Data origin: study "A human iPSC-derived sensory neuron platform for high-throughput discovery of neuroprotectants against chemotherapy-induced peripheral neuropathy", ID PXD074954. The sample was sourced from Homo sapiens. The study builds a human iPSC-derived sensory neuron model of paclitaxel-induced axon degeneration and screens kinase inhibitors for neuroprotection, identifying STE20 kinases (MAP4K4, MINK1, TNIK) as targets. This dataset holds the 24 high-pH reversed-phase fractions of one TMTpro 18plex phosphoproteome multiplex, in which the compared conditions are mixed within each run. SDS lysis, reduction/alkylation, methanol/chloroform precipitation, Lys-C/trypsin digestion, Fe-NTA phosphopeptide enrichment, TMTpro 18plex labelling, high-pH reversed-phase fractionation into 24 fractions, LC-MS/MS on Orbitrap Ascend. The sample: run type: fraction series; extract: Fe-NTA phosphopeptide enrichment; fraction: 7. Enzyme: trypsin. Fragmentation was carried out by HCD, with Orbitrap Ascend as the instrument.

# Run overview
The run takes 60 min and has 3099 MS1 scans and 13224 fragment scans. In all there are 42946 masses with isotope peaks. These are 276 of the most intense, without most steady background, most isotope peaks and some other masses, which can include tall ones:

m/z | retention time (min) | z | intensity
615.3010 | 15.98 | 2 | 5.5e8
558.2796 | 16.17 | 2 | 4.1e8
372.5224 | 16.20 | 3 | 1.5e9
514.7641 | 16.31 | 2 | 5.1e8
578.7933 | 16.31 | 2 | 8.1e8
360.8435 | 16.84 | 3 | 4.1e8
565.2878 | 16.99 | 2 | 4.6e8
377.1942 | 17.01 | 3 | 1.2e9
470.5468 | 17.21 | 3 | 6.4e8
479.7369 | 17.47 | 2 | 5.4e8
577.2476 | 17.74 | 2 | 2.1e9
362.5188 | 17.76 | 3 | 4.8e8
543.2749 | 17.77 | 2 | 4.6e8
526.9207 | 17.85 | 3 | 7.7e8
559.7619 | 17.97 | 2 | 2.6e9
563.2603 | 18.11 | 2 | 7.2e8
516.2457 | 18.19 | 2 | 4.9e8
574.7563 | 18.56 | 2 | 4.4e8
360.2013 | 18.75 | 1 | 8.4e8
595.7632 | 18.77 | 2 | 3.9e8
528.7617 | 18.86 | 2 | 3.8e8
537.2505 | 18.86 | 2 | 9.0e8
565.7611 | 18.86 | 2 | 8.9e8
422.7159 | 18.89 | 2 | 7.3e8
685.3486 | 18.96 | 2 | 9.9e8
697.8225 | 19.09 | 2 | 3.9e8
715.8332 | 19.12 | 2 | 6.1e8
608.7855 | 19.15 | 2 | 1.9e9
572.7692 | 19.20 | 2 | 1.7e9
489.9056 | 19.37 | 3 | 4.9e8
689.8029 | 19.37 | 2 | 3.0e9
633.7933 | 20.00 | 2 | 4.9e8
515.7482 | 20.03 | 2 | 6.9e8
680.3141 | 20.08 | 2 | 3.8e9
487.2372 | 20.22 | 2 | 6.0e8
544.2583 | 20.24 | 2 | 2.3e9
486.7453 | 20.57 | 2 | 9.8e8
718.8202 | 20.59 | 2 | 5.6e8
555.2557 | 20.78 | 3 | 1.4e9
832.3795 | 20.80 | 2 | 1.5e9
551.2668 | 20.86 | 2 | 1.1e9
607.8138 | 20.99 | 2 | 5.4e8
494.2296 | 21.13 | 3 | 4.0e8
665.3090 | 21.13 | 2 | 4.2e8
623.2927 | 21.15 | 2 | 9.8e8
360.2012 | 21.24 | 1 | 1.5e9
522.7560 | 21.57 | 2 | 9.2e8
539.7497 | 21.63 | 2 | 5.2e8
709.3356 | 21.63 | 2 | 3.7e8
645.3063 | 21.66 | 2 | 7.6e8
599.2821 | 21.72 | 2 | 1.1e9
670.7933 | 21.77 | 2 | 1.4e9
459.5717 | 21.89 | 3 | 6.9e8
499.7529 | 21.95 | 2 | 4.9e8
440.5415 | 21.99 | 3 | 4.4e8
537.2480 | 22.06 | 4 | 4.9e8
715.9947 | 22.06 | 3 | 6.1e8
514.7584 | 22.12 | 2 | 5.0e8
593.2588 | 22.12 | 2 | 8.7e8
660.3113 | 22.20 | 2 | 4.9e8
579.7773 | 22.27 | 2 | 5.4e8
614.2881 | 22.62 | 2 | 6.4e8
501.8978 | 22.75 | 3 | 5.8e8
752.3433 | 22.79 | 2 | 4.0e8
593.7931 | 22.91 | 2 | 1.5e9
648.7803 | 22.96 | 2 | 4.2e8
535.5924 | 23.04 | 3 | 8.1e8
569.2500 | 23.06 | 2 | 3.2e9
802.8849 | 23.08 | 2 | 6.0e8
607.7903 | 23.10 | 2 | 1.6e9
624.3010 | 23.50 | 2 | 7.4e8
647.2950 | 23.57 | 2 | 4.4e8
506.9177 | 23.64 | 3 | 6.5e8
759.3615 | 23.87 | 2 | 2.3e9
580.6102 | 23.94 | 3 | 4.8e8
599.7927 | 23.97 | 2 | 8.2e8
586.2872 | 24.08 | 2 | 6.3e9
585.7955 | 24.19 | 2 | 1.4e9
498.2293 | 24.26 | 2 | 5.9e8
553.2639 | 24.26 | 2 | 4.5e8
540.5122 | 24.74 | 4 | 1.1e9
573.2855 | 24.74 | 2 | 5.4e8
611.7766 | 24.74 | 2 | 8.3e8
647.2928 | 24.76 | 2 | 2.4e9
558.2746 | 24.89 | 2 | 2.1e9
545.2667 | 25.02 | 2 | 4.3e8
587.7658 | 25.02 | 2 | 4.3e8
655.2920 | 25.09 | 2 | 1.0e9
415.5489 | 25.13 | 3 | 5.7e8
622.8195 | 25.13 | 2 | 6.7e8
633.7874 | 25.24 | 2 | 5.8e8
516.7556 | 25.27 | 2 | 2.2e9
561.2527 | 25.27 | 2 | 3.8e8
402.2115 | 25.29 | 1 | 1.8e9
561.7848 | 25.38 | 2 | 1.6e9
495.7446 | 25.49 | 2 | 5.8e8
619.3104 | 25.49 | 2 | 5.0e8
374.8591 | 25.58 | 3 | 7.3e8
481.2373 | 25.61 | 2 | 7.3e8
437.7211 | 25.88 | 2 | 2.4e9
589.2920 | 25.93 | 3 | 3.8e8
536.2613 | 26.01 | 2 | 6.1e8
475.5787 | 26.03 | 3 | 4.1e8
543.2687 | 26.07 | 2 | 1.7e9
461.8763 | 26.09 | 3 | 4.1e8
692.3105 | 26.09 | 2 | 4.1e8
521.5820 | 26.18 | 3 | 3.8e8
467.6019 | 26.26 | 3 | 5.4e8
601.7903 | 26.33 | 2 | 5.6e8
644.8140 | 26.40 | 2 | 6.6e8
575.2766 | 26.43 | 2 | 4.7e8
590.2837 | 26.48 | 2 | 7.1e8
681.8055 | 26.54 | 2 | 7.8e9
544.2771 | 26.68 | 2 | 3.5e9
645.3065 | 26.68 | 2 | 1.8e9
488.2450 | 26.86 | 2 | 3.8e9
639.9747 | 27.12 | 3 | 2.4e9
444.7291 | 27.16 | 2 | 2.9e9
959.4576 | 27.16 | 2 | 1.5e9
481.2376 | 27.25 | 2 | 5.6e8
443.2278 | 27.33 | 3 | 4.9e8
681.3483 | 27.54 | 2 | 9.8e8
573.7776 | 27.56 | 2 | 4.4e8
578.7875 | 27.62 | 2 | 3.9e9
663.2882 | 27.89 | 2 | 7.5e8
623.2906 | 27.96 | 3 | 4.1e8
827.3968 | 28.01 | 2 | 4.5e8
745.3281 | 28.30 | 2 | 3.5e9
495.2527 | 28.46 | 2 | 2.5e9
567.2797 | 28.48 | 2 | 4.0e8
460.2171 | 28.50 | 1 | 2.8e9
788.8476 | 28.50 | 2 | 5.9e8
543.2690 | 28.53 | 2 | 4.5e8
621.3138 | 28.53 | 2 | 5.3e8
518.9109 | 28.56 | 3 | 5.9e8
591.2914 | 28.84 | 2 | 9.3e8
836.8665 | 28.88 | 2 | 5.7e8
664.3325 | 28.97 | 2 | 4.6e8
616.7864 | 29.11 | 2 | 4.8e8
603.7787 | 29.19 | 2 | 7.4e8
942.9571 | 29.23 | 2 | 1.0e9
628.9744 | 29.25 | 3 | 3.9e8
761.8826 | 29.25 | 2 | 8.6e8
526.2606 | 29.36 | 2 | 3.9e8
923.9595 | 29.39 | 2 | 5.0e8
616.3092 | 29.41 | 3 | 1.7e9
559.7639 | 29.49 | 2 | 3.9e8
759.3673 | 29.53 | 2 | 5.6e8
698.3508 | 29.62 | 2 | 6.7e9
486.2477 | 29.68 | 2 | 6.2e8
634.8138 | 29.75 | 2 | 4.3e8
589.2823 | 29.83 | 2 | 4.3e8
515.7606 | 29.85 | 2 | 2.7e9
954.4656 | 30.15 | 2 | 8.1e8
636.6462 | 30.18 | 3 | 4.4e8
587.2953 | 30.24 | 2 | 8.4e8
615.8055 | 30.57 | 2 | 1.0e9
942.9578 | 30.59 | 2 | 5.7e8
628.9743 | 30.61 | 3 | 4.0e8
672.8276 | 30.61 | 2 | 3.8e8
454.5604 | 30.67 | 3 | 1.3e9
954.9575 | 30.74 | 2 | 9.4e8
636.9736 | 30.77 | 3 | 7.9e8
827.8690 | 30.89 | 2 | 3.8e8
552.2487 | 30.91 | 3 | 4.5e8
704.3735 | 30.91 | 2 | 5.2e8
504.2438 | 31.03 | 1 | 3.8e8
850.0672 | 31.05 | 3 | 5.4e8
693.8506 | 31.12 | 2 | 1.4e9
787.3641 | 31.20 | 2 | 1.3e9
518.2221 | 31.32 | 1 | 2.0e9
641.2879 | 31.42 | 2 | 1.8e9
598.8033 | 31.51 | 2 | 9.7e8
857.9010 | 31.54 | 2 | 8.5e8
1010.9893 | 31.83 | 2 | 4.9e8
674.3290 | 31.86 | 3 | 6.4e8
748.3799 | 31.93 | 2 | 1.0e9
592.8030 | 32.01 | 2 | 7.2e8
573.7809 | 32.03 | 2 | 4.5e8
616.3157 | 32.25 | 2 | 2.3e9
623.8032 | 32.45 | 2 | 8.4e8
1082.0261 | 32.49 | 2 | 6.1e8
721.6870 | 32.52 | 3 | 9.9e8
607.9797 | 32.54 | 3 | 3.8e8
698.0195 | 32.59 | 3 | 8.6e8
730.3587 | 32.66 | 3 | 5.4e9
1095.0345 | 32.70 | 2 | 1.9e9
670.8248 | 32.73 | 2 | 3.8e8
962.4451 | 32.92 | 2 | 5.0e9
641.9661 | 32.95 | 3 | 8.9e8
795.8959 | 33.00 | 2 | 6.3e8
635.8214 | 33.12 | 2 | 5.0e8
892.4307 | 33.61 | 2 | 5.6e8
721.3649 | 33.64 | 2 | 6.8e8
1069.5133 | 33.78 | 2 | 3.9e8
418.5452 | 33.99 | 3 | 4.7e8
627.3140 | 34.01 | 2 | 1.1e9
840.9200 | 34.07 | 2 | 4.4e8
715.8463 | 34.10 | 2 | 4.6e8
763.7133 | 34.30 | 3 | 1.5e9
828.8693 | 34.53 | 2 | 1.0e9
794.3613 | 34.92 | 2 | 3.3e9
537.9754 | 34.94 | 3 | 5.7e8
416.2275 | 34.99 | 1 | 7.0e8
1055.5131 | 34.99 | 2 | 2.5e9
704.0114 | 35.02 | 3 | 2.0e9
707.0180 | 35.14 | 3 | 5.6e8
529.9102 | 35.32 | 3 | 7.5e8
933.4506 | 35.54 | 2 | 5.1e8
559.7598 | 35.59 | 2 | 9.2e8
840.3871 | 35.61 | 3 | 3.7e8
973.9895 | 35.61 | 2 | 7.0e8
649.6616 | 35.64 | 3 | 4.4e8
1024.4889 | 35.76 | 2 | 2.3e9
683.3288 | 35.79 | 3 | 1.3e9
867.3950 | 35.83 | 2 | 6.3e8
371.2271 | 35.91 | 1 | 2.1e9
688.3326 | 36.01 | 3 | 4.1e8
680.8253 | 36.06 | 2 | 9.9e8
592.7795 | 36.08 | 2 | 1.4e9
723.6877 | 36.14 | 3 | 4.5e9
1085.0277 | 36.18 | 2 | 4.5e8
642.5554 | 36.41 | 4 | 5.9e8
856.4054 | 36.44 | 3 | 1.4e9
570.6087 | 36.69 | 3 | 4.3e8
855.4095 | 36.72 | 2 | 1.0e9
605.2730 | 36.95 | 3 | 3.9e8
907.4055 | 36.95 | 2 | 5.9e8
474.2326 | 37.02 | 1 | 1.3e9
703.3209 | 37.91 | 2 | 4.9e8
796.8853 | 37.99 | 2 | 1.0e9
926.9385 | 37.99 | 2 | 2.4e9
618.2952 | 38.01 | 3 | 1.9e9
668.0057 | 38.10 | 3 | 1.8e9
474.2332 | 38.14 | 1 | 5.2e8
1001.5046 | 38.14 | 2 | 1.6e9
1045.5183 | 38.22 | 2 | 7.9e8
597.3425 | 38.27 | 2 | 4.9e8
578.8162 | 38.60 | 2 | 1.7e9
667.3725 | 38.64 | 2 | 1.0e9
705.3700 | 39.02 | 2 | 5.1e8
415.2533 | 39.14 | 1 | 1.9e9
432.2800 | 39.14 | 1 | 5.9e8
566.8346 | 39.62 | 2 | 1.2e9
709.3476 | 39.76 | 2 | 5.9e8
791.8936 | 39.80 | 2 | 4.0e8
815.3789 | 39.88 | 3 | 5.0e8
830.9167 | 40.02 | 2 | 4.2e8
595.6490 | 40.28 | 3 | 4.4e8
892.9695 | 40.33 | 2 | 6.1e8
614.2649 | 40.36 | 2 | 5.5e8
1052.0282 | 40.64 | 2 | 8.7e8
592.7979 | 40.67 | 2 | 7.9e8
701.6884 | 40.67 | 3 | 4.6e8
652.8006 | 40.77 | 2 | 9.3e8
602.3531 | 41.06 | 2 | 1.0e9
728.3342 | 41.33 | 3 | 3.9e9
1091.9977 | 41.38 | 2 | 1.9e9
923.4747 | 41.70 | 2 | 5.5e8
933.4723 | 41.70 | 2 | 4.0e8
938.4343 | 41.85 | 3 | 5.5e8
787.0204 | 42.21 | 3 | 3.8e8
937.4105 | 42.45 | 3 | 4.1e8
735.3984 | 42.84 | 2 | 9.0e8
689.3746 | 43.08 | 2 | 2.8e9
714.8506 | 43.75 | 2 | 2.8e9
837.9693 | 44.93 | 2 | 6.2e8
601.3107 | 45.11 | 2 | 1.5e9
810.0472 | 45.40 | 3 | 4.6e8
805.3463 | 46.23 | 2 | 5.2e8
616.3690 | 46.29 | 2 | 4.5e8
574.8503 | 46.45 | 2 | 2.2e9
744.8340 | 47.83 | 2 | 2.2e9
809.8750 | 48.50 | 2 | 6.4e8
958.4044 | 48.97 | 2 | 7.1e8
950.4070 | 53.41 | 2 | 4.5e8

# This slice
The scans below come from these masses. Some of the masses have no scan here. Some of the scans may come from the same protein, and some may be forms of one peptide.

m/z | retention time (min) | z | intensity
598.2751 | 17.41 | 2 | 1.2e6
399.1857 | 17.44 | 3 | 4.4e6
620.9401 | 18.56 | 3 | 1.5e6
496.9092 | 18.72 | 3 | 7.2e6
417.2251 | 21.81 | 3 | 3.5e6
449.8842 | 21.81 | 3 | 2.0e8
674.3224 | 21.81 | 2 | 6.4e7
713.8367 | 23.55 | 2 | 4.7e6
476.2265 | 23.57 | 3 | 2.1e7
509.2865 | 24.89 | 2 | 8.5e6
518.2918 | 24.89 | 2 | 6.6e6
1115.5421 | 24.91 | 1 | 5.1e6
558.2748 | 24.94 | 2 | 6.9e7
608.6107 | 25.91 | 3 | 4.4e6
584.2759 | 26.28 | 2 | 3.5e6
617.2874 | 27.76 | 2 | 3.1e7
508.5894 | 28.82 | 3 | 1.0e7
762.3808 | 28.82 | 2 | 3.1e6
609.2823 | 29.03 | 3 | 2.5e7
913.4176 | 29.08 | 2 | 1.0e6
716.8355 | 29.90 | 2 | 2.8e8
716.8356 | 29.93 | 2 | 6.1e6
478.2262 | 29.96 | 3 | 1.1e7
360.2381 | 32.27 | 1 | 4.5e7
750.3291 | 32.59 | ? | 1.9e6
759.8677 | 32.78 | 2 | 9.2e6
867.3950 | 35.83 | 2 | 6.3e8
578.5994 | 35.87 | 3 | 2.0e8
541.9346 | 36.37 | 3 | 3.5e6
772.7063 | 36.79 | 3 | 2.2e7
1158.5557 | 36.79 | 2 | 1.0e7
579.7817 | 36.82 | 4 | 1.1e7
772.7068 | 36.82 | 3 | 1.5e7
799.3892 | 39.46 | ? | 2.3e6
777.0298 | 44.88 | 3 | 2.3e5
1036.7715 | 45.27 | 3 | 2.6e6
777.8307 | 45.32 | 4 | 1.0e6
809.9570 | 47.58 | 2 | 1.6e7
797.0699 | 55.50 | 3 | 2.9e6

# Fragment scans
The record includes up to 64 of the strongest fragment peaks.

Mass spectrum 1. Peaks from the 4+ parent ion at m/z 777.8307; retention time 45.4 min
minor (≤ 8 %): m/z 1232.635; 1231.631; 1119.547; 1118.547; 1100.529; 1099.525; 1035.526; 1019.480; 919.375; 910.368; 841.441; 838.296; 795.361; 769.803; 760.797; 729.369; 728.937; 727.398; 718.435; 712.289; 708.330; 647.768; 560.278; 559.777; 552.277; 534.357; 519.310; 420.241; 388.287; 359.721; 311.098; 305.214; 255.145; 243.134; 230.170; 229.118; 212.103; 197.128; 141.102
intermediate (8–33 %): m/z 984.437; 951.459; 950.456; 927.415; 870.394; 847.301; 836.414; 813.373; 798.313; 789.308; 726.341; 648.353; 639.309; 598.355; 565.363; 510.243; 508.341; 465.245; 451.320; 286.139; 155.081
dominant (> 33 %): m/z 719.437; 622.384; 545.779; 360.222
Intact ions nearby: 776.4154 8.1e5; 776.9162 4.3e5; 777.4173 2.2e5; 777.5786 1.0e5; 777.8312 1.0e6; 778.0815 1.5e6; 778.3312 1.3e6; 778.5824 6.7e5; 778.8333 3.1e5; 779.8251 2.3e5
Likeliest peptide: (+304.21)-C(+57.02)SSSSGGGS(+79.97)S(+79.97)GDEDGLELDGAPGGGK(+304.21)
Reliability: 99%
Source protein: Protein RCC2 (RCC2, Q9P258)
Fragment annotation: 155.081 internal PG, 212.103 internal PGG, 229.118 internal LD, 243.134 internal LE, 286.139 internal DGL, 305.214 whole tag, 360.222 y(5)(2+), 451.320 y(1), 465.245 b(1), 508.341 y(2), 552.277 b(2), 565.363 y(3), 622.384 y(4), 639.309 b(3), 708.330 b(4)-18, 719.437 y(5), 726.341 b(4), 795.361 b(5)-18, 813.373 b(5), 870.394 b(6), 927.415 b(7), 984.437 b(8)

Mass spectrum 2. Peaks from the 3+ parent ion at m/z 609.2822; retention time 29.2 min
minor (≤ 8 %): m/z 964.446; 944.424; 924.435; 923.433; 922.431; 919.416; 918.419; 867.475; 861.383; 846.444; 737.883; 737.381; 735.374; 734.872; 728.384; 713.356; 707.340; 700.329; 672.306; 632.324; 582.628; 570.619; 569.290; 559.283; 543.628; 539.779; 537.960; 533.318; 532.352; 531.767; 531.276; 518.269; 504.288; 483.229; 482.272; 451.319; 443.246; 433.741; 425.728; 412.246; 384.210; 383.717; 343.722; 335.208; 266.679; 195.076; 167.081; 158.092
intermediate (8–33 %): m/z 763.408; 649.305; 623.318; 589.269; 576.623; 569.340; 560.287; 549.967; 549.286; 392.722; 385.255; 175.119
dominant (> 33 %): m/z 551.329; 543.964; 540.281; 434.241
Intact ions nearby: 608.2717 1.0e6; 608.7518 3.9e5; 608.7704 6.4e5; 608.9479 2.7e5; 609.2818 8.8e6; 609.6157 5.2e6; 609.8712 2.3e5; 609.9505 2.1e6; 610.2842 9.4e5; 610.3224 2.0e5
Likeliest peptide: (+304.21)-ARHDT(+79.97)PDPS(+79.97)PLR
Reliability: 99%
Source protein: BUD13 homolog (BUD13, Q9BRD0)
Fragment annotation: 158.092 y(1)-17, 175.119 y(1), 266.679 b(2)(2+), 335.208 b(3)(2+), 383.717 b(4)-18(2+), 384.210 b(4)-17(2+), 385.255 y(3), 392.722 b(4)(2+), 434.241 b(5)-98(2+), 483.229 b(5)(2+), 532.352 b(2), 540.281 b(7)-98(2+), 551.329 y(5)-98, 576.623 p-98(3+), 589.269 b(7)(2+), 649.305 y(5), 672.306 b(9)-98(2+), 763.408 y(7)-98, 861.383 y(7), 867.475 b(5)-98, 944.424 y(8)-98

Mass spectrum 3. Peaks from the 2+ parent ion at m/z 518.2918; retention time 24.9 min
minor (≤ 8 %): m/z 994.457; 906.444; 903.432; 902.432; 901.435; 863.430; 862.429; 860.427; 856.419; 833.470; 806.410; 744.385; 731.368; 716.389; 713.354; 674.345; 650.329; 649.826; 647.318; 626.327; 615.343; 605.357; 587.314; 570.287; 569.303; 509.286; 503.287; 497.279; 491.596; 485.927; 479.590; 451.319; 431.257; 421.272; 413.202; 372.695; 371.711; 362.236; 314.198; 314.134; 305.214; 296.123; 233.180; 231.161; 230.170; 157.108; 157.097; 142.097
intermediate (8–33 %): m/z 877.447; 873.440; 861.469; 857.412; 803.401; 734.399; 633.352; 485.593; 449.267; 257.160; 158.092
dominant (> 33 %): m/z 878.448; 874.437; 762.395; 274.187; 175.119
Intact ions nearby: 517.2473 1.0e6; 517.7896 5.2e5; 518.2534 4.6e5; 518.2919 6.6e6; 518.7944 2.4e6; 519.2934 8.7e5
Likeliest peptide: (+304.21)-GSPSEVR
Reliability: 98%
Source protein: Serine/threonine-protein kinase DCLK1 (DCLK1, O15075)
Fragment annotation: 157.108 y(1)-18, 158.092 y(1)-17, 175.119 y(1), 257.160 y(2)-17, 274.187 y(2), 296.123 internal PSE-18, 305.214 whole tag, 314.134 internal PSE, 362.236 b(1), 413.202 internal PSEV, 421.272 a(2), 431.257 b(2)-18, 449.267 b(2), 509.286 p-18(2+), 569.303 y(5)-18, 570.287 y(5)-17, 587.314 y(5), 605.357 a(4), 615.343 b(4)-18, 633.352 b(4), 674.345 y(6), 734.399 a(5), 744.385 b(5)-18, 762.395 b(5), 833.470 a(6), 861.469 b(6)

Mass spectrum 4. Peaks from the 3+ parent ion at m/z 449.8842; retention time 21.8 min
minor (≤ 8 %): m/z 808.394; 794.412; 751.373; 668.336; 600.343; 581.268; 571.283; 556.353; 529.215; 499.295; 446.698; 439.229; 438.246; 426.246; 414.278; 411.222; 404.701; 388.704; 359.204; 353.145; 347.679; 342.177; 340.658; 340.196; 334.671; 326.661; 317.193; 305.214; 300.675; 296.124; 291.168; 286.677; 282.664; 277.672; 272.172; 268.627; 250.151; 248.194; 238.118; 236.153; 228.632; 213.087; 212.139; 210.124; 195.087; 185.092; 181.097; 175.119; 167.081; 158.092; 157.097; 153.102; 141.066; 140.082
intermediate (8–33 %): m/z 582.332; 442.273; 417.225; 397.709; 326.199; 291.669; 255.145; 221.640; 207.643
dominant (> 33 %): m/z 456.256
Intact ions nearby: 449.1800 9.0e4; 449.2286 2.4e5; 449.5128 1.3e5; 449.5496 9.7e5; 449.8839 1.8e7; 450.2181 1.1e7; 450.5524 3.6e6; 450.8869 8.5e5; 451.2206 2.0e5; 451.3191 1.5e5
Likeliest peptide: (+304.21)-HGT(+79.97)PDPSPR
Reliability: 99%
Source protein: BUD13 homolog (BUD13, Q9BRD0)
Fragment annotation: 157.097 internal PS-28, 158.092 y(1)-17, 167.081 internal PS-18, 175.119 y(1), 185.092 internal PS, 213.087 internal PD, 221.640 b(1)(2+), 228.632 y(4)(2+), 250.151 b(2)(2+), 255.145 y(2)-17, 272.172 y(2), 291.669 b(3)-98(2+), 305.214 whole tag, 334.671 y(6)(2+), 340.196 b(4)-98(2+), 340.658 b(3)(2+), 342.177 y(3)-17, 359.204 y(3), 397.709 b(5)-98(2+), 404.701 y(8)-98(2+), 414.278 a(1), 417.225 p-98(3+), 438.246 y(4)-18, 439.229 y(4)-17, 442.273 b(1), 446.698 b(5)(2+), 456.256 y(4), 499.295 b(2), 571.283 y(5), 582.332 b(3)-98, 668.336 y(6), 751.373 y(7)-98, 794.412 b(5)-98, 808.394 y(8)-98

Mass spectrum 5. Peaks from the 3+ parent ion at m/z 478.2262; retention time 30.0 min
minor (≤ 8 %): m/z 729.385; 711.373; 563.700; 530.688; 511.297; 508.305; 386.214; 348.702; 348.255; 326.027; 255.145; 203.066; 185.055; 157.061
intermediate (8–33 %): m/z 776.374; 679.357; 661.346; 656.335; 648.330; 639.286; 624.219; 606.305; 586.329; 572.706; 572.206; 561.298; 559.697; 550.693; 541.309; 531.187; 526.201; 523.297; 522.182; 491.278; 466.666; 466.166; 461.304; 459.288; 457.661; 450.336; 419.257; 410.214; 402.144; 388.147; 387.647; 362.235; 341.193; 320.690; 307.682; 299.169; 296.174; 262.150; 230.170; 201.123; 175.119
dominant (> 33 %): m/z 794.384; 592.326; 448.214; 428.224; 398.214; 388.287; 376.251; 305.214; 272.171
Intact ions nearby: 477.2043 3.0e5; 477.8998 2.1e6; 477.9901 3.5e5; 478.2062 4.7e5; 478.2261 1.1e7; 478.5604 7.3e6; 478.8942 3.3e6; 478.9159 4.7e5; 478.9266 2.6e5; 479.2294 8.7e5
Likeliest peptide: (+304.21)-ATDSDLSS(+79.97)PR
Reliability: 95%
Source protein: BUD13 homolog (BUD13, Q9BRD0)
Fragment annotation: 175.119 y(1), 255.145 y(2)-17, 272.171 y(2), 305.214 whole tag, 341.193 y(3)-98, 348.255 a(1), 376.251 b(1), 428.224 y(4)-98, 459.288 b(2)-18, 526.201 y(4), 541.309 y(5)-98, 592.326 b(3), 639.286 y(5), 656.335 y(6)-98, 661.346 b(4)-18, 679.357 b(4), 776.374 b(5)-18, 794.384 b(5)

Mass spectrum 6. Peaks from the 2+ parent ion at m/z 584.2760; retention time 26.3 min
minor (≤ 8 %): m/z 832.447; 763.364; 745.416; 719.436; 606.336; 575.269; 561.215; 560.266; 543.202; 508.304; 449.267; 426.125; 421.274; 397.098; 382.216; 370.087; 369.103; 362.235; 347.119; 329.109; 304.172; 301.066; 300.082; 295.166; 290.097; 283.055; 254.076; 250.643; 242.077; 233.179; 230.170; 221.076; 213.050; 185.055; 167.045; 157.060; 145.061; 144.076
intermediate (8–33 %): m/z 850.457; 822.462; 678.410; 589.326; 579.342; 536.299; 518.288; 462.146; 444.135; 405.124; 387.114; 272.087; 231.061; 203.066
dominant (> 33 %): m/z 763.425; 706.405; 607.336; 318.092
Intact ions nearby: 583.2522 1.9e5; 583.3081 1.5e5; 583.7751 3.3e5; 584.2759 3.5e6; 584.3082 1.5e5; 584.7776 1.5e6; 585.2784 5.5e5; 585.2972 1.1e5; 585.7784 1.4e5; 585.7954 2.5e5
Likeliest peptide: (+304.21)-GSSAVGSDS(-18.01)D
Reliability: 85%
Source protein: Integrator complex subunit 3 (INTS3, Q68E01)
Fragment annotation: 145.061 internal GS, 185.055 y(2)-18, 203.066 y(2), 254.076 internal SDS(-18.01)-18, 272.087 internal SDS(-18.01), 300.082 y(3)-18, 318.092 y(3), 329.109 internal GSDS(-18.01), 362.235 b(1), 387.114 y(4)-18, 405.124 y(4), 421.274 a(2), 444.135 y(5)-18, 449.267 b(2), 462.146 y(5), 508.304 a(3), 518.288 b(3)-18, 536.299 b(3), 543.202 y(6)-18, 561.215 y(6), 575.269 p-18(2+), 579.342 a(4), 589.326 b(4)-18, 607.336 b(4), 678.410 a(5), 706.405 b(5), 745.416 b(6)-18, 763.425 b(6), 822.462 a(7), 832.447 b(7)-18, 850.457 b(7)

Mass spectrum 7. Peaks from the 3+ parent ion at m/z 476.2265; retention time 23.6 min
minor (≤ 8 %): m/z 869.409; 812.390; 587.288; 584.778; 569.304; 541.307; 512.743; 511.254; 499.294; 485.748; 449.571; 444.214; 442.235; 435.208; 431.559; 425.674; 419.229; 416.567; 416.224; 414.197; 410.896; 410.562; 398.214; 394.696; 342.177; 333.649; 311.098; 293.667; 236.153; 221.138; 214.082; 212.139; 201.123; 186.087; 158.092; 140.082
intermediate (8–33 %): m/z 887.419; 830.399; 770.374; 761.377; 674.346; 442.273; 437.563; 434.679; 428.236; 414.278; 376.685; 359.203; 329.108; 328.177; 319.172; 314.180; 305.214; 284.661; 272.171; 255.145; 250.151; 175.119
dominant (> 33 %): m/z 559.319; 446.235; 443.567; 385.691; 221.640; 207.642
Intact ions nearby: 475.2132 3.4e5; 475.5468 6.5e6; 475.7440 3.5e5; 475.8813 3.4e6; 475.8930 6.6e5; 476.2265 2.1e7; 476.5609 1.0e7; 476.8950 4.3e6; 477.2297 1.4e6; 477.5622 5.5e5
Likeliest peptide: (+304.21)-HGS(+79.97)SDISSPR
Reliability: 95%
Source protein: BUD13 homolog (BUD13, Q9BRD0)
Fragment annotation: 158.092 y(1)-17, 175.119 y(1), 201.123 internal IS, 221.640 b(1)(2+), 250.151 b(2)(2+), 255.145 y(2)-17, 272.171 y(2), 284.661 b(3)-98(2+), 305.214 whole tag, 328.177 b(4)-98(2+), 333.649 b(3)(2+), 342.177 y(3)-17, 359.203 y(3), 385.691 b(5)-98(2+), 414.278 a(1), 425.674 b(5)-18(2+), 434.679 b(5)(2+), 442.235 b(6)-98(2+), 442.273 b(1), 443.567 p-98(3+), 444.214 y(9)-98(2+), 446.235 y(4), 485.748 b(7)-98(2+), 499.294 b(2), 541.307 y(5)-18, 559.319 y(5), 674.346 y(6), 761.377 y(7), 770.374 b(5)-98, 830.399 y(8)-98, 887.419 y(9)-98

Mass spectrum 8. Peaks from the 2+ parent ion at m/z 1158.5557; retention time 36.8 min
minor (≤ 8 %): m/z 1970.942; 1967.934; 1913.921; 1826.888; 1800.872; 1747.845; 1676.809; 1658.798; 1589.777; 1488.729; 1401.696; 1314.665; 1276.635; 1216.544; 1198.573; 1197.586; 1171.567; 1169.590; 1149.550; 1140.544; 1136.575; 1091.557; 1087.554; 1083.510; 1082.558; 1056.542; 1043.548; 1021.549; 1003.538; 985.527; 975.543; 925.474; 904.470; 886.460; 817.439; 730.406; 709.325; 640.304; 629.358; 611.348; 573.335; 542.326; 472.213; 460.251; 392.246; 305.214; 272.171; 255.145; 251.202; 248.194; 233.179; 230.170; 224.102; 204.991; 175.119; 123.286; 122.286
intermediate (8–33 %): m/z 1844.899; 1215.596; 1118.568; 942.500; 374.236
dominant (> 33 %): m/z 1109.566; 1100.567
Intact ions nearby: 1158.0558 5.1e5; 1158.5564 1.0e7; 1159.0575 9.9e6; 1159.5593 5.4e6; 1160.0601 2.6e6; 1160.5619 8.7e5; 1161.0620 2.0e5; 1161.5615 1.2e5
Likeliest peptide: (+304.21)-SPAS(+79.97)TSSVN(+0.98)GTPGSQLSTPR
Reliability: 90%
Source protein: Serine/threonine-protein kinase DCLK1 (DCLK1, O15075)
Fragment annotation: 175.119 y(1), 255.145 y(2)-17, 272.171 y(2), 305.214 whole tag, 392.246 b(1), 460.251 y(4), 542.326 b(3)-18, 573.335 y(5), 629.358 b(4)-98, 709.325 b(4)-18, 730.406 b(5)-98, 817.439 b(6)-98, 904.470 b(7)-98, 925.474 y(9)-17, 942.500 y(9), 1003.538 b(8)-98, 1043.548 y(10), 1082.558 y(11)-18, 1083.510 b(8)-18, 1100.567 y(11), 1109.566 p-98(2+), 1118.568 b(9)-98, 1149.550 p-18(2+), 1197.586 y(12)-18, 1198.573 y(12)-17, 1215.596 y(12), 1216.544 b(9), 1276.635 b(11)-98, 1314.665 y(13), 1401.696 y(14), 1488.729 y(15), 1589.777 y(16), 1658.798 y(17)-98, 1826.888 y(19)-98

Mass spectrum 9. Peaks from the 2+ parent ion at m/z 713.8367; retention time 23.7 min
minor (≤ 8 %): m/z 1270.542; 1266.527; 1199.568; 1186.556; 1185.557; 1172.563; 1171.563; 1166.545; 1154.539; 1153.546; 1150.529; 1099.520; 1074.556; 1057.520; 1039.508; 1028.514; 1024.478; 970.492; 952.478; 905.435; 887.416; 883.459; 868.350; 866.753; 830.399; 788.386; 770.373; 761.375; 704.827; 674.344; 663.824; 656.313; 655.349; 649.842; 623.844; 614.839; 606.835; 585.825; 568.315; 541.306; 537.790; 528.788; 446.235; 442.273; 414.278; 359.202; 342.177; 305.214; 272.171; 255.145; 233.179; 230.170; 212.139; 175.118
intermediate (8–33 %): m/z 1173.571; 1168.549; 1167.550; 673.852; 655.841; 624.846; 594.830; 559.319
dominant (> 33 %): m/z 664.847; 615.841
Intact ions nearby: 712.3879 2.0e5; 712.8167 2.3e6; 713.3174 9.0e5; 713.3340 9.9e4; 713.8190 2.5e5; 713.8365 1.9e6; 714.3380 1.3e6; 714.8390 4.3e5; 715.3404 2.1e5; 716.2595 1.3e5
The same neutral mass as scan 7, at another charge and at about the same time. Shared peaks include that scan's b(1), y(1), y(2), y(3), y(4), y(5), y(6) and y(7).
Likeliest peptide: (+304.21)-HGS(+79.97)SDISSPR
Reliability: 98%
Source protein: BUD13 homolog (BUD13, Q9BRD0)
Fragment annotation: 175.118 y(1), 255.145 y(2)-17, 272.171 y(2), 305.214 whole tag, 342.177 y(3)-17, 359.202 y(3), 414.278 a(1), 442.273 b(1), 446.235 y(4), 541.306 y(5)-18, 559.319 y(5), 568.315 b(3)-98, 655.349 b(4)-98, 664.847 p-98(2+), 674.344 y(6), 704.827 p-18(2+), 761.375 y(7), 770.373 b(5)-98, 830.399 y(8)-98, 868.350 b(5), 883.459 b(6)-98, 887.416 y(9)-98, 970.492 b(7)-98, 1057.520 b(8)-98

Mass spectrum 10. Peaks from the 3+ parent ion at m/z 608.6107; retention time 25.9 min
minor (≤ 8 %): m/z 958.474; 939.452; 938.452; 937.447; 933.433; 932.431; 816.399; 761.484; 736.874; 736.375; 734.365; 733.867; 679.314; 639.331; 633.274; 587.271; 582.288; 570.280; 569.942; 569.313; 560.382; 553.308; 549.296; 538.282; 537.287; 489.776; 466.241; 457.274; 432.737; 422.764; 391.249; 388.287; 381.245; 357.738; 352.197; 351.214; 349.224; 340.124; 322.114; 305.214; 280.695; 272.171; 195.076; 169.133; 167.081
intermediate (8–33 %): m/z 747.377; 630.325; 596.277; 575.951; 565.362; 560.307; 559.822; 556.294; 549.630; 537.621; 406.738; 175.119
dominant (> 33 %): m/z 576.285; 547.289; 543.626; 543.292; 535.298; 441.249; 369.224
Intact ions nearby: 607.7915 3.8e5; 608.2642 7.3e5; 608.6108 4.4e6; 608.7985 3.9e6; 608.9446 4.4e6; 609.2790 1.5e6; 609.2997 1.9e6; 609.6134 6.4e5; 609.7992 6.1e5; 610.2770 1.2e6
Likeliest peptide: (+304.21)-VRHDS(+79.97)PDPS(+79.97)PPR
Reliability: 99%
Source protein: BUD13 homolog (BUD13, Q9BRD0)
Fragment annotation: 175.119 y(1), 272.171 y(2), 280.695 b(2)(2+), 305.214 whole tag, 349.224 b(3)(2+), 351.214 y(3)-18, 352.197 y(3)-17, 369.224 y(3), 406.738 b(4)(2+), 441.249 b(5)-98(2+), 489.776 b(6)-98(2+), 535.298 y(5)-98, 547.289 b(7)-98(2+), 560.382 b(2), 575.951 p-98(3+), 576.285 p-98(3+) iso1, 587.271 b(7)-18(2+), 596.277 b(7)(2+), 633.274 y(5), 679.314 b(9)-98(2+), 747.377 y(7)-98

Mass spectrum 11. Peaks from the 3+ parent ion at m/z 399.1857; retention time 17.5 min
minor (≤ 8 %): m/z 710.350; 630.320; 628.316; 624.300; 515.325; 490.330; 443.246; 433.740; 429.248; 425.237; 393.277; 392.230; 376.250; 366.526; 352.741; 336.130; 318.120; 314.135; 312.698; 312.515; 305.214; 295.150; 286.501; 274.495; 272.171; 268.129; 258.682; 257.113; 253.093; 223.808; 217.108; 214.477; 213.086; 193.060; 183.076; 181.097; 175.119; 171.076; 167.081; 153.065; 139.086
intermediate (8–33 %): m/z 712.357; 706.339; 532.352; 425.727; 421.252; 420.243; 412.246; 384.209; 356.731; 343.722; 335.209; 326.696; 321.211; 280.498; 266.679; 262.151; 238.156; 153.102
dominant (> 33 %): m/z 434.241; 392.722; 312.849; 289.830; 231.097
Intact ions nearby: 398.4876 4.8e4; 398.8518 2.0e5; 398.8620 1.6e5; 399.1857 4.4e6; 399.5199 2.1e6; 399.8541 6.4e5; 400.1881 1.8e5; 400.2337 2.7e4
Relative to scan 2, the neutral mass is about 630.29 Da lighter. Recurring here: that scan's b(2), b(2)(2+), b(3)(2+) and b(4)(2+). Moved by the same mass: scan 2's y(7) to 231.097 (y(2) here).
Likeliest peptide: (+304.21)-ARHDT(+79.97)PD
Reliability: 95%
Source protein: BUD13 homolog (BUD13, Q9BRD0)
Fragment annotation: 213.086 y(2)-18, 231.097 y(2), 253.093 internal HD, 266.679 b(2)(2+), 305.214 whole tag, 314.135 y(3)-98, 326.696 b(3)-17(2+), 335.209 b(3)(2+), 366.526 p-98(3+), 376.250 b(1), 384.209 b(4)-17(2+), 392.722 b(4)(2+), 434.241 b(5)-98(2+), 515.325 b(2)-17, 532.352 b(2)

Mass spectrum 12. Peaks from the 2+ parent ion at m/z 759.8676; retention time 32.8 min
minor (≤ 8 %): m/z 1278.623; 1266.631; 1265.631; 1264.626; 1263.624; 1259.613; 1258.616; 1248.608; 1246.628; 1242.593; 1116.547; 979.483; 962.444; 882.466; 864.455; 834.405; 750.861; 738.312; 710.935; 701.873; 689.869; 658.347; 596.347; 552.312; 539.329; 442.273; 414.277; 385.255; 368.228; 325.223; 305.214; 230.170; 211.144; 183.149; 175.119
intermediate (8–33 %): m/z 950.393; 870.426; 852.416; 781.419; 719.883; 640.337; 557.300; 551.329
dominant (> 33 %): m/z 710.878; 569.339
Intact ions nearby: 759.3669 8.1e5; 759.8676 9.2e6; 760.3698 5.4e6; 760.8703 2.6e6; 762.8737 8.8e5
Likeliest peptide: (+304.21)-HDT(+79.97)PDPSPLR
Reliability: 99%
Source protein: BUD13 homolog (BUD13, Q9BRD0)
Fragment annotation: 175.119 y(1), 183.149 internal PL-28, 211.144 internal PL, 305.214 whole tag, 368.228 y(3)-17, 385.255 y(3), 414.277 a(1), 442.273 b(1), 551.329 y(5)-18, 552.312 y(5)-17, 557.300 b(2), 569.339 y(5), 640.337 b(3)-98, 710.878 p-98(2+), 738.312 b(3), 750.861 p-18(2+), 781.419 y(7), 852.416 b(5)-98, 864.455 y(8)-98, 950.393 b(5), 979.483 y(9)-98, 1246.628 b(9)-98

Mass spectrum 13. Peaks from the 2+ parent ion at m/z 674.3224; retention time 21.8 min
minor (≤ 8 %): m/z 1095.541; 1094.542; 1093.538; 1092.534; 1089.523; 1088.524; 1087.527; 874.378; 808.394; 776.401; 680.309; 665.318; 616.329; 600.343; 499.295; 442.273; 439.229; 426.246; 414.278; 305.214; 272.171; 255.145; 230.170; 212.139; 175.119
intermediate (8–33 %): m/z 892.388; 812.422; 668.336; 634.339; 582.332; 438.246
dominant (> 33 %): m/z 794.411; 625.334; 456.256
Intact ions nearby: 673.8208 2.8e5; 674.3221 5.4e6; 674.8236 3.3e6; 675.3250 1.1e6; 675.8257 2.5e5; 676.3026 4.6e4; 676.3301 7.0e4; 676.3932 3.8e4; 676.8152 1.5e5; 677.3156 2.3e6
Same neutral mass as scan 4, at another charge and at about the same time. The peaks in common include that scan's b(1), b(2), y(1), y(2), y(4) and y(6).
Likeliest peptide: (+304.21)-HGT(+79.97)PDPSPR
Reliability: 99%
Source protein: BUD13 homolog (BUD13, Q9BRD0)
Fragment annotation: 175.119 y(1), 255.145 y(2)-17, 272.171 y(2), 305.214 whole tag, 414.278 a(1), 438.246 y(4)-18, 439.229 y(4)-17, 442.273 b(1), 456.256 y(4), 499.295 b(2), 582.332 b(3)-98, 625.334 p-98(2+), 665.318 p-18(2+), 668.336 y(6), 680.309 b(3), 794.411 b(5)-98, 808.394 y(8)-98, 874.378 b(5)-18, 892.388 b(5)

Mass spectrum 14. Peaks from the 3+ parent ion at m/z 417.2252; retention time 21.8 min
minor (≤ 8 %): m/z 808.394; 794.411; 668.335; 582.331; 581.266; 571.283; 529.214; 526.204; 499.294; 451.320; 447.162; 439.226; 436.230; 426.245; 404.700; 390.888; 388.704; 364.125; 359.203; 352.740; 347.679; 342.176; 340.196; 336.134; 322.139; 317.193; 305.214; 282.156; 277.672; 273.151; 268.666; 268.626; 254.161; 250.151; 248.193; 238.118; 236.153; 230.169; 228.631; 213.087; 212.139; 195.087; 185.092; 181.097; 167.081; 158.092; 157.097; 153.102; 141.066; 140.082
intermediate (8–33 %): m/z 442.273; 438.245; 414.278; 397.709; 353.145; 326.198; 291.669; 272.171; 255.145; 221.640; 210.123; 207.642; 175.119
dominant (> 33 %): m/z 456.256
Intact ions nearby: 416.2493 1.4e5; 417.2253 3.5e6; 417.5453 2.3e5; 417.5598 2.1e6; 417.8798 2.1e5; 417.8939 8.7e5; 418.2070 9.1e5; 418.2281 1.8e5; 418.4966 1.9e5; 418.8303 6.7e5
Compared with scan 13, this peptide measures about 97.98 Da lighter. Shared peaks include that scan's b(1), b(2), y(1), y(2), y(4) and y(6). Shifted by that mass: that scan's b(3) to 582.331, b(5) to 794.411.
Likeliest peptide: (+304.21)-HGT(-18.01)PDPSPR
Reliability: 90%
Source protein: BUD13 homolog (BUD13, Q9BRD0)
Fragment annotation: 141.066 internal GT(-18.01), 153.102 internal T(-18.01)P-28, 157.097 internal PS-28, 158.092 y(1)-17, 167.081 internal PS-18, 175.119 y(1), 181.097 internal T(-18.01)P, 185.092 internal PS, 213.087 internal PD, 221.640 b(1)(2+), 228.631 y(4)(2+), 238.118 internal GT(-18.01)P, 250.151 b(2)(2+), 254.161 y(2)-18, 255.145 y(2)-17, 272.171 y(2), 291.669 b(3)(2+), 305.214 whole tag, 340.196 b(4)(2+), 342.176 y(3)-17, 353.145 internal GT(-18.01)PD, 359.203 y(3), 388.704 b(5)-18(2+), 397.709 b(5)(2+), 404.700 y(8)(2+), 414.278 a(1), 438.245 y(4)-18, 439.226 y(4)-17, 442.273 b(1), 456.256 y(4), 499.294 b(2), 571.283 y(5), 582.331 b(3), 668.335 y(6), 794.411 b(5), 808.394 y(8)

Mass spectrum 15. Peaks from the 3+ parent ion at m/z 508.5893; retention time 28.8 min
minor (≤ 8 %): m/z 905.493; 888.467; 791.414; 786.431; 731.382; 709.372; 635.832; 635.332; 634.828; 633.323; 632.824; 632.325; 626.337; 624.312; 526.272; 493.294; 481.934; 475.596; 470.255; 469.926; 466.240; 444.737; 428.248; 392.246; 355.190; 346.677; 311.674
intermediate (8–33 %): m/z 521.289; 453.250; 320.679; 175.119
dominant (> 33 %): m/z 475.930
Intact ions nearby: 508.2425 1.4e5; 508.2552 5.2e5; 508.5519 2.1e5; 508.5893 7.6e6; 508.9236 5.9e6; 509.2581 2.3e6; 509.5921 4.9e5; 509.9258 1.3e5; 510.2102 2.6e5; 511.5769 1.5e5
Likeliest peptide: (+304.21)-SEPVS(+79.97)PPRDR
Reliability: 99%
Source protein: Myocyte-specific enhancer factor 2C (MEF2C, Q06413)
Fragment annotation: 175.119 y(1), 311.674 y(5)-18(2+), 320.679 y(5)(2+), 355.190 y(6)-98(2+), 392.246 b(1), 453.250 y(8)-98(2+), 466.240 internal PPRD, 475.930 p-98(3+), 493.294 a(2), 521.289 b(2), 526.272 y(4)-17, 626.337 b(9)-98(2+), 709.372 y(6)-98, 786.431 b(5)-98, 905.493 y(8)-98

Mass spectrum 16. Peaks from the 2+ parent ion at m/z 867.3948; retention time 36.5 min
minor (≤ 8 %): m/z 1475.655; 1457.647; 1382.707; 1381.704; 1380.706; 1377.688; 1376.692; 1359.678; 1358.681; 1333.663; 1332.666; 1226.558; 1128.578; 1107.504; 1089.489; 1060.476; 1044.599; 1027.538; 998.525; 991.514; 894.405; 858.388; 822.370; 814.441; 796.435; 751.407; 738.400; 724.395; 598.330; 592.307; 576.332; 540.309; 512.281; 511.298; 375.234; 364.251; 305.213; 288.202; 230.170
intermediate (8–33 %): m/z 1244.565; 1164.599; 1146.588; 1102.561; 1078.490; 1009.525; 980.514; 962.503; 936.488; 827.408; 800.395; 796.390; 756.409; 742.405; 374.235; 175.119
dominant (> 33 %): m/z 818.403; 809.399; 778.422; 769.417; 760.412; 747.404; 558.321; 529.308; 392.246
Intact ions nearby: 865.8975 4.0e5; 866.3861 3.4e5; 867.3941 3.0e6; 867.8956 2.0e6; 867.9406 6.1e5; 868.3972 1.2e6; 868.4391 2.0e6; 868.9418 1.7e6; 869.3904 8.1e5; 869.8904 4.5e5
Likeliest peptide: (+304.21)-SPS(+79.97)PSPTS(+79.97)PGSLR
Reliability: 90%
Runners-up: (+304.21)-S(+79.97)PSPSPTS(+79.97)PGSLR (5%)
Too few site-determining ions to place the modification firmly.
Source protein: Serine/threonine-protein kinase DCLK1 (DCLK1, O15075)
Fragment annotation for the leading candidate: 175.119 y(1), 288.202 y(2), 305.213 whole tag, 364.251 a(1), 375.234 y(3), 392.246 b(1), 511.298 y(5)-18, 512.281 y(5)-17, 529.308 y(5), 558.321 b(3)-98, 598.330 y(6)-98, 742.405 b(5)-98, 796.435 y(8)-98, 818.403 p-98(2+), 822.370 b(5)-18, 858.388 p-18(2+), 894.405 y(8), 980.514 y(10)-98, 1060.476 y(10)-18, 1078.490 y(10), 1107.504 b(8)-98, 1244.565 y(12)-98

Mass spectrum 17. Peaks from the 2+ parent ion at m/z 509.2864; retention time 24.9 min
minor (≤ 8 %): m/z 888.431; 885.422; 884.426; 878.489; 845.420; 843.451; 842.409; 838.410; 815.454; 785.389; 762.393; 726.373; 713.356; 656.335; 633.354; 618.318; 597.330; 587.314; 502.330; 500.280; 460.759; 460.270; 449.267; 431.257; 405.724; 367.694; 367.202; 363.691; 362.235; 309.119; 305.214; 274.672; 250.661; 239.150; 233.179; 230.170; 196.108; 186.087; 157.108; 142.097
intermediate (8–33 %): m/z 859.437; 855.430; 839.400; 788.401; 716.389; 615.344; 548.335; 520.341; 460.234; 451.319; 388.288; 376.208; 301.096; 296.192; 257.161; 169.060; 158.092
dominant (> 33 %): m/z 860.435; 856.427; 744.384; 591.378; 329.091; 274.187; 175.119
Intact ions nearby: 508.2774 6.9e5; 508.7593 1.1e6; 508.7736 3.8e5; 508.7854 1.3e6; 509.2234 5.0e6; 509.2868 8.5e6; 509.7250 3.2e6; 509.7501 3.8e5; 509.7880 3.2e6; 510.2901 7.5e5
Relative to scan 3, the neutral mass is about 18.01 Da lighter. The peaks in common include scan 3's b(1), y(1), y(2) and y(5). Moved by the same mass: that scan's b(2) to 431.257, b(4) to 615.344, b(5) to 744.384, b(6) to 843.451, y(6) to 656.335.
Likeliest peptide: (+304.21)-GS(-18.01)PSEVR
Reliability: 65%
Runners-up: (+304.21)-GSPS(-18.01)EVR (20%)
Too few site-determining ions to place the modification firmly.
Source protein: Serine/threonine-protein kinase DCLK1 (DCLK1, O15075)
Fragment annotation for the leading candidate: 157.108 y(1)-18, 158.092 y(1)-17, 175.119 y(1), 257.161 y(2)-17, 274.187 y(2), 305.214 whole tag, 362.235 b(1), 431.257 b(2), 500.280 p-18(2+), 587.314 y(5), 597.330 b(4)-18, 615.344 b(4), 656.335 y(6), 716.389 a(5), 726.373 b(5)-18, 744.384 b(5), 815.454 a(6), 843.451 b(6)

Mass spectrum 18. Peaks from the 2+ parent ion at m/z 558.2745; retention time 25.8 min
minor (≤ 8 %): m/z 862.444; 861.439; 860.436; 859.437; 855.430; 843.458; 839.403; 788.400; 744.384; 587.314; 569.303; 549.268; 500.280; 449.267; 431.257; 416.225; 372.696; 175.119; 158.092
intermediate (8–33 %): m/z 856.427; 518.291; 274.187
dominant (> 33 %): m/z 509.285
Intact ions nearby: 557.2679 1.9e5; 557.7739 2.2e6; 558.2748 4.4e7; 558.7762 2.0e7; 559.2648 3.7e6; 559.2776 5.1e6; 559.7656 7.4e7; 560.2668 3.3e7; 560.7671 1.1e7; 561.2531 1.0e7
Relative to scan 3, this peptide measures about 79.97 Da heavier. The peaks in common include scan 3's y(1), y(2) and y(5).
Likeliest peptide: (+304.21)-GS(+79.97)PSEVR
Reliability: 90%
Runners-up: (+304.21)-GSPS(+79.97)EVR (5%)
Too few site-determining ions to place the modification firmly.
Source protein: Serine/threonine-protein kinase DCLK1 (DCLK1, O15075)
Fragment annotation for the leading candidate: 158.092 y(1)-17, 175.119 y(1), 274.187 y(2), 431.257 b(2)-98, 509.285 p-98(2+), 549.268 p-18(2+), 569.303 y(5)-18, 587.314 y(5), 744.384 b(5)-98, 843.458 b(6)-98

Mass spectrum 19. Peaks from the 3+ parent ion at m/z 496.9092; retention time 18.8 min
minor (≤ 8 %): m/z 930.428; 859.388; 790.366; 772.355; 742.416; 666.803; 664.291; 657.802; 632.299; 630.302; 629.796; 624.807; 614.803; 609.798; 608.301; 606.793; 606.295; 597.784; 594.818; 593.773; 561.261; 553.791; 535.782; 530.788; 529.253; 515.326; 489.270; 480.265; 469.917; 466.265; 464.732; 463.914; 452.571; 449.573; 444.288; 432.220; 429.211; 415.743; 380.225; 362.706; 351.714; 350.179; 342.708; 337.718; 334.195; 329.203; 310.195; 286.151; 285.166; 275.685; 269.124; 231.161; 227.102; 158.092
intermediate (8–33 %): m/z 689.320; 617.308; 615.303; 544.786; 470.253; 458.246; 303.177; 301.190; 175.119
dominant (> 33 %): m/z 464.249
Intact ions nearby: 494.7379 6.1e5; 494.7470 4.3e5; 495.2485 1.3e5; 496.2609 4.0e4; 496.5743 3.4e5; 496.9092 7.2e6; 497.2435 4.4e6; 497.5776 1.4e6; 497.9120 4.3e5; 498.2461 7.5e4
Likeliest peptide: (+304.21)-RAS(+79.97)TGAEEQR
Reliability: 98%
Source protein: FH2 domain-containing protein 1 (FHDC1, Q9C0D6)
Fragment annotation: 158.092 y(1)-17, 175.119 y(1), 231.161 b(1)(2+), 285.166 y(2)-18, 286.151 y(2)-17, 301.190 b(3)-98(2+), 303.177 y(2), 350.179 b(3)(2+), 351.714 b(4)-98(2+), 380.225 b(5)-98(2+), 415.743 b(6)-98(2+), 429.211 b(5)(2+), 432.220 y(3), 464.249 p-98(3+), 464.732 b(6)(2+), 480.265 b(7)-98(2+), 515.326 b(2)-17, 529.253 b(7)(2+), 544.786 b(8)-98(2+), 561.261 y(4), 593.773 b(8)(2+), 632.299 y(5), 657.802 b(9)(2+), 689.320 y(6), 772.355 y(7)-18, 790.366 y(7), 859.388 y(8)-98, 930.428 y(9)-98

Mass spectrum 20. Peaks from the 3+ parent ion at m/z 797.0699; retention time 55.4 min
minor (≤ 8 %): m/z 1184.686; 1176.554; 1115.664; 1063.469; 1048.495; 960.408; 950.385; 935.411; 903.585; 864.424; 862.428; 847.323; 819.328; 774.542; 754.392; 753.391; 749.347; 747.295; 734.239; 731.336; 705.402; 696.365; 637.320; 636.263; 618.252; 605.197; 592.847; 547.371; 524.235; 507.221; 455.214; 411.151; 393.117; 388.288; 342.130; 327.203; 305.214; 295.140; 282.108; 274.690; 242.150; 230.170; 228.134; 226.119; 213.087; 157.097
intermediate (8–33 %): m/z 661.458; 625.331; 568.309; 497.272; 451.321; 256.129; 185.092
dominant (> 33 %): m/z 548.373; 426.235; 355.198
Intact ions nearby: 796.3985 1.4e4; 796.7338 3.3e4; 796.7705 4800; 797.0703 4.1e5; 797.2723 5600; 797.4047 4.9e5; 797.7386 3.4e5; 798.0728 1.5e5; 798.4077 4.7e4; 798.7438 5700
Likeliest peptide: (+42.01)-AAAVAAAGAGEPQS(+79.97)PDELLPK(+304.21)
Reliability: 99%
Source protein: Mitochondrial import receptor subunit TOM22 homolog (TOMM22, Q9NS69)
Fragment annotation: 157.097 a(2), 185.092 b(2), 213.087 internal PD, 226.119 internal PQ, 228.134 a(3), 242.150 internal AAV, 256.129 b(3), 274.690 y(2)(2+), 305.214 whole tag, 327.203 a(4), 342.130 internal PDE, 355.198 b(4), 393.117 internal PQS(+79.97), 426.235 b(5), 451.321 y(1), 455.214 internal PDEL, 497.272 b(6), 548.373 y(2), 568.309 b(7), 592.847 y(8)-98(2+), 605.197 internal PQS(+79.97)PD, 625.331 b(8), 661.458 y(3), 696.365 b(9), 705.402 y(10)-98(2+), 734.239 internal PQS(+79.97)PDE, 753.391 b(10), 754.392 y(10)(2+), 774.542 y(4), 864.424 b(11)-18, 903.585 y(5), 1115.664 y(7), 1184.686 y(8)-98

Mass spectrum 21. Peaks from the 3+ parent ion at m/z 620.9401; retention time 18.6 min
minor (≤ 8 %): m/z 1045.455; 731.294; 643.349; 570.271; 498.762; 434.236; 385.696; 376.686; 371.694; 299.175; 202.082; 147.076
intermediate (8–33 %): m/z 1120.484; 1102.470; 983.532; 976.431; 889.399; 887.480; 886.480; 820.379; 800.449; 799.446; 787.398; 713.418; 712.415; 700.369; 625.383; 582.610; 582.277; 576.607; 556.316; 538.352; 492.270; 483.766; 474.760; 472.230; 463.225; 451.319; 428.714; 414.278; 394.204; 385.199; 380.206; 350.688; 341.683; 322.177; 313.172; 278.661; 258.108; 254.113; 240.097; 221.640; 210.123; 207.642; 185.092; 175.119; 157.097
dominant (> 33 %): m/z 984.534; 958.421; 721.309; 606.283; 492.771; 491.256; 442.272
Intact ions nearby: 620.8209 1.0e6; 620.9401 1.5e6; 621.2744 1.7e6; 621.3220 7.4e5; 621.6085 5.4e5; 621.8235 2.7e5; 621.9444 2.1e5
Likeliest peptide: (+304.21)-HNSGSSS(+79.97)VDDGSATR
Reliability: 60%
Runners-up: (+304.21)-HNSGSS(+79.97)SVDDGSATR (40%)
Too few site-determining ions to place the modification firmly.
Source protein: E3 ubiquitin-protein ligase RNF19A (RNF19A, Q9NV58)
Fragment annotation for the leading candidate: 175.119 y(1), 202.082 internal NS, 221.640 b(1)(2+), 278.661 b(2)(2+), 313.172 b(3)-18(2+), 322.177 b(3)(2+), 341.683 b(4)-18(2+), 350.688 b(4)(2+), 385.199 b(5)-18(2+), 394.204 b(5)(2+), 414.278 a(1), 428.714 b(6)-18(2+), 434.236 y(4), 442.272 b(1), 472.230 b(7)-98(2+), 491.256 y(5), 556.316 b(2), 606.283 y(6), 643.349 b(3), 700.369 b(4), 721.309 y(7), 787.398 b(5), 820.379 y(8), 889.399 y(9)-98, 976.431 y(10)-98, 1120.484 y(12)-98

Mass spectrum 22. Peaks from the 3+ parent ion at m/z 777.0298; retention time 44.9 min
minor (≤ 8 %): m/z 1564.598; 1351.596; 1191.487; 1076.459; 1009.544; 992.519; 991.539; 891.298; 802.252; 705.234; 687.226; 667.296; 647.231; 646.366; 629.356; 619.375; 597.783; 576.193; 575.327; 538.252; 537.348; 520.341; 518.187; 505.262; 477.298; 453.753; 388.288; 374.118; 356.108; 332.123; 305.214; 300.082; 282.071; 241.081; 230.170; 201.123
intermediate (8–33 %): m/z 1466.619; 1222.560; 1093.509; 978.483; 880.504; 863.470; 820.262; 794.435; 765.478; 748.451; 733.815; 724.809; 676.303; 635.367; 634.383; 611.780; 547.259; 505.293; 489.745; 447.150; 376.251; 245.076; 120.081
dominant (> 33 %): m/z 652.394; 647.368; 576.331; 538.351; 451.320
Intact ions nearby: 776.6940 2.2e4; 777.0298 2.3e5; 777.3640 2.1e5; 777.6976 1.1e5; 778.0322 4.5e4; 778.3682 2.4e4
Likeliest peptide: (+304.21)-AEAAFS(+79.97)DDEEDLNSK(+304.21)
Reliability: 99%
Source protein: Integrator complex subunit 3 (INTS3, Q68E01)
Fragment annotation: 120.081 imm. F, 245.076 internal DE, 305.214 whole tag, 356.108 internal DEE-18, 374.118 internal DEE, 376.251 b(1), 451.320 y(1), 477.298 a(2), 505.293 b(2), 520.341 y(2)-18, 538.351 y(2), 576.331 b(3), 619.375 a(4), 629.356 b(4)-18, 634.383 y(3)-18, 635.367 y(3)-17, 647.368 b(4), 652.394 y(3), 748.451 y(4)-17, 765.478 y(4), 794.435 b(5), 880.504 y(5), 978.483 b(7)-98, 991.539 y(6)-18, 992.519 y(6)-17, 1009.544 y(6), 1076.459 b(7), 1093.509 b(8)-98, 1191.487 b(8), 1222.560 b(9)-98, 1351.596 b(10)-98, 1466.619 b(11)-98, 1564.598 b(11)

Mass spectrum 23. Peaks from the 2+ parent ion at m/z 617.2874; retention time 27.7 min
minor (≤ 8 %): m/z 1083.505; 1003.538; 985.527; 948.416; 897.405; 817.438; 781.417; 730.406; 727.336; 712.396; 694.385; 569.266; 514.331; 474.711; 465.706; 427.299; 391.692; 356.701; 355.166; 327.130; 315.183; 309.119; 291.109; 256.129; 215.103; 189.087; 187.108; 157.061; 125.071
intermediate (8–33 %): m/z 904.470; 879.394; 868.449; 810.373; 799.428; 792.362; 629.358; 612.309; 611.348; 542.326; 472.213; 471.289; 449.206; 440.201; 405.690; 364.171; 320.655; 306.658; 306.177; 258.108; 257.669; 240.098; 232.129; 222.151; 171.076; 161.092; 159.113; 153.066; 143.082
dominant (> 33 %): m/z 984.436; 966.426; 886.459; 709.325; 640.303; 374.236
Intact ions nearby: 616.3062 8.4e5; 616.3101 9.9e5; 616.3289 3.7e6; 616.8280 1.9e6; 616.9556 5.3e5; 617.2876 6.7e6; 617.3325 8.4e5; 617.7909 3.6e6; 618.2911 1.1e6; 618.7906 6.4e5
Likeliest peptide: (+304.21)-S(+79.97)PASTSSVN
Reliability: 99%
Source protein: Serine/threonine-protein kinase DCLK1 (DCLK1, O15075)
Fragment annotation: 215.103 y(2)-17, 232.129 y(2), 256.129 internal PAS, 471.289 b(2)-98, 472.213 b(1), 542.326 b(3)-98, 569.266 b(2), 612.309 a(3), 629.358 b(4)-98, 640.303 b(3), 709.325 b(4)-18, 727.336 b(4), 730.406 b(5)-98, 810.373 b(5)-18, 817.438 b(6)-98, 897.405 b(6)-18, 904.470 b(7)-98, 984.436 b(7)-18, 1003.538 b(8)-98, 1083.505 b(8)-18

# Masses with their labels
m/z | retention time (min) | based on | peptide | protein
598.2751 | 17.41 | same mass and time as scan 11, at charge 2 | (+304.21)-ARHDT(+79.97)PD | BUD13
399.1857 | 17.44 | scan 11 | (+304.21)-ARHDT(+79.97)PD | BUD13
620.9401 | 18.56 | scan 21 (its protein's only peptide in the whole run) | (+304.21)-HNSGSSS(+79.97)VDDGSATR (site uncertain) | RNF19A (rests on one peptide)
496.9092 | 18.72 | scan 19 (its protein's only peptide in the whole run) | (+304.21)-RAS(+79.97)TGAEEQR | FHDC1 (rests on one peptide)
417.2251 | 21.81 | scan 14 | (+304.21)-HGT(-18.01)PDPSPR | BUD13
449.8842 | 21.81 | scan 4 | (+304.21)-HGT(+79.97)PDPSPR | BUD13
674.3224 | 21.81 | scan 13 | (+304.21)-HGT(+79.97)PDPSPR | BUD13
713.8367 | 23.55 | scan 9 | (+304.21)-HGS(+79.97)SDISSPR | BUD13
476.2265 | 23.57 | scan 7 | (+304.21)-HGS(+79.97)SDISSPR | BUD13
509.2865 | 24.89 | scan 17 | (+304.21)-GS(-18.01)PSEVR (site uncertain) | DCLK1
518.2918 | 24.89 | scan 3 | (+304.21)-GSPSEVR | DCLK1
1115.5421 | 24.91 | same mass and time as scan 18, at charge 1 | (+304.21)-GS(+79.97)PSEVR (site uncertain) | DCLK1
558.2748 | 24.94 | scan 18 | (+304.21)-GS(+79.97)PSEVR (site uncertain) | DCLK1
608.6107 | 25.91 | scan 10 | (+304.21)-VRHDS(+79.97)PDPS(+79.97)PPR | BUD13
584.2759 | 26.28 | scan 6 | (+304.21)-GSSAVGSDS(-18.01)D | INTS3
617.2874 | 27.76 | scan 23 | (+304.21)-S(+79.97)PASTSSVN | DCLK1
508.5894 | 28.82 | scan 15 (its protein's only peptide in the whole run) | (+304.21)-SEPVS(+79.97)PPRDR | MEF2C (rests on one peptide)
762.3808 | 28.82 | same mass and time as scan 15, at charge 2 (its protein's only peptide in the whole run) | (+304.21)-SEPVS(+79.97)PPRDR | MEF2C (rests on one peptide)
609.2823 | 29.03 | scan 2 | (+304.21)-ARHDT(+79.97)PDPS(+79.97)PLR | BUD13
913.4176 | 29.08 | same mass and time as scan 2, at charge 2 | (+304.21)-ARHDT(+79.97)PDPS(+79.97)PLR | BUD13
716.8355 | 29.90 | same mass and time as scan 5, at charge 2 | (+304.21)-ATDSDLSS(+79.97)PR | BUD13
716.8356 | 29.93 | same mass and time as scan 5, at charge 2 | (+304.21)-ATDSDLSS(+79.97)PR | BUD13
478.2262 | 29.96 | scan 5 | (+304.21)-ATDSDLSS(+79.97)PR | BUD13
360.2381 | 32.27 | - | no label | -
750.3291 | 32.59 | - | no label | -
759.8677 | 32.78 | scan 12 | (+304.21)-HDT(+79.97)PDPSPLR | BUD13
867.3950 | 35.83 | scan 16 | (+304.21)-SPS(+79.97)PSPTS(+79.97)PGSLR (site uncertain) | DCLK1
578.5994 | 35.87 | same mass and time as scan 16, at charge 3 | (+304.21)-SPS(+79.97)PSPTS(+79.97)PGSLR (site uncertain) | DCLK1
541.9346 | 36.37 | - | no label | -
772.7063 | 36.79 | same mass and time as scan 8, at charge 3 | (+304.21)-SPAS(+79.97)TSSVN(+0.98)GTPGSQLSTPR | DCLK1
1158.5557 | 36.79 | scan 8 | (+304.21)-SPAS(+79.97)TSSVN(+0.98)GTPGSQLSTPR | DCLK1
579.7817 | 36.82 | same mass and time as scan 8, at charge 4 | (+304.21)-SPAS(+79.97)TSSVN(+0.98)GTPGSQLSTPR | DCLK1
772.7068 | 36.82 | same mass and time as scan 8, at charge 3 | (+304.21)-SPAS(+79.97)TSSVN(+0.98)GTPGSQLSTPR | DCLK1
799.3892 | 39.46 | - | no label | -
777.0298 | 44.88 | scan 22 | (+304.21)-AEAAFS(+79.97)DDEEDLNSK(+304.21) | INTS3
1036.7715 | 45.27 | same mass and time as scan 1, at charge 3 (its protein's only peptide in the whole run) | (+304.21)-C(+57.02)SSSSGGGS(+79.97)S(+79.97)GDEDGLELDGAPGGGK(+304.21) | RCC2 (rests on one peptide)
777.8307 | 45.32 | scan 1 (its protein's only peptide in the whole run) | (+304.21)-C(+57.02)SSSSGGGS(+79.97)S(+79.97)GDEDGLELDGAPGGGK(+304.21) | RCC2 (rests on one peptide)
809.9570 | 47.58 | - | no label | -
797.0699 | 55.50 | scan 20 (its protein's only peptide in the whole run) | (+42.01)-AAAVAAAGAGEPQS(+79.97)PDELLPK(+304.21) | TOMM22 (rests on one peptide)

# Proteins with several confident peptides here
- Scans 2, 4, 5, 7, 9, 10, 11, 12, 13 and 14: 7 peptides of BUD13 homolog (BUD13, Q9BRD0). These scans cover residues 133-141, 155-166, 218-229, 233-242 and 351-360 of its 619 residues.
- Scans 3, 8, 16, 17, 18 and 23: 4 peptides of Serine/threonine-protein kinase DCLK1 (DCLK1, O15075). These scans cover residues 171-177, 307-326 and 330-342 of its 740 residues.
- Scans 6 and 22: 2 peptides of Integrator complex subunit 3 (INTS3, Q68E01). These scans cover residues 532-546 and 1034-1043 of its 1043 residues.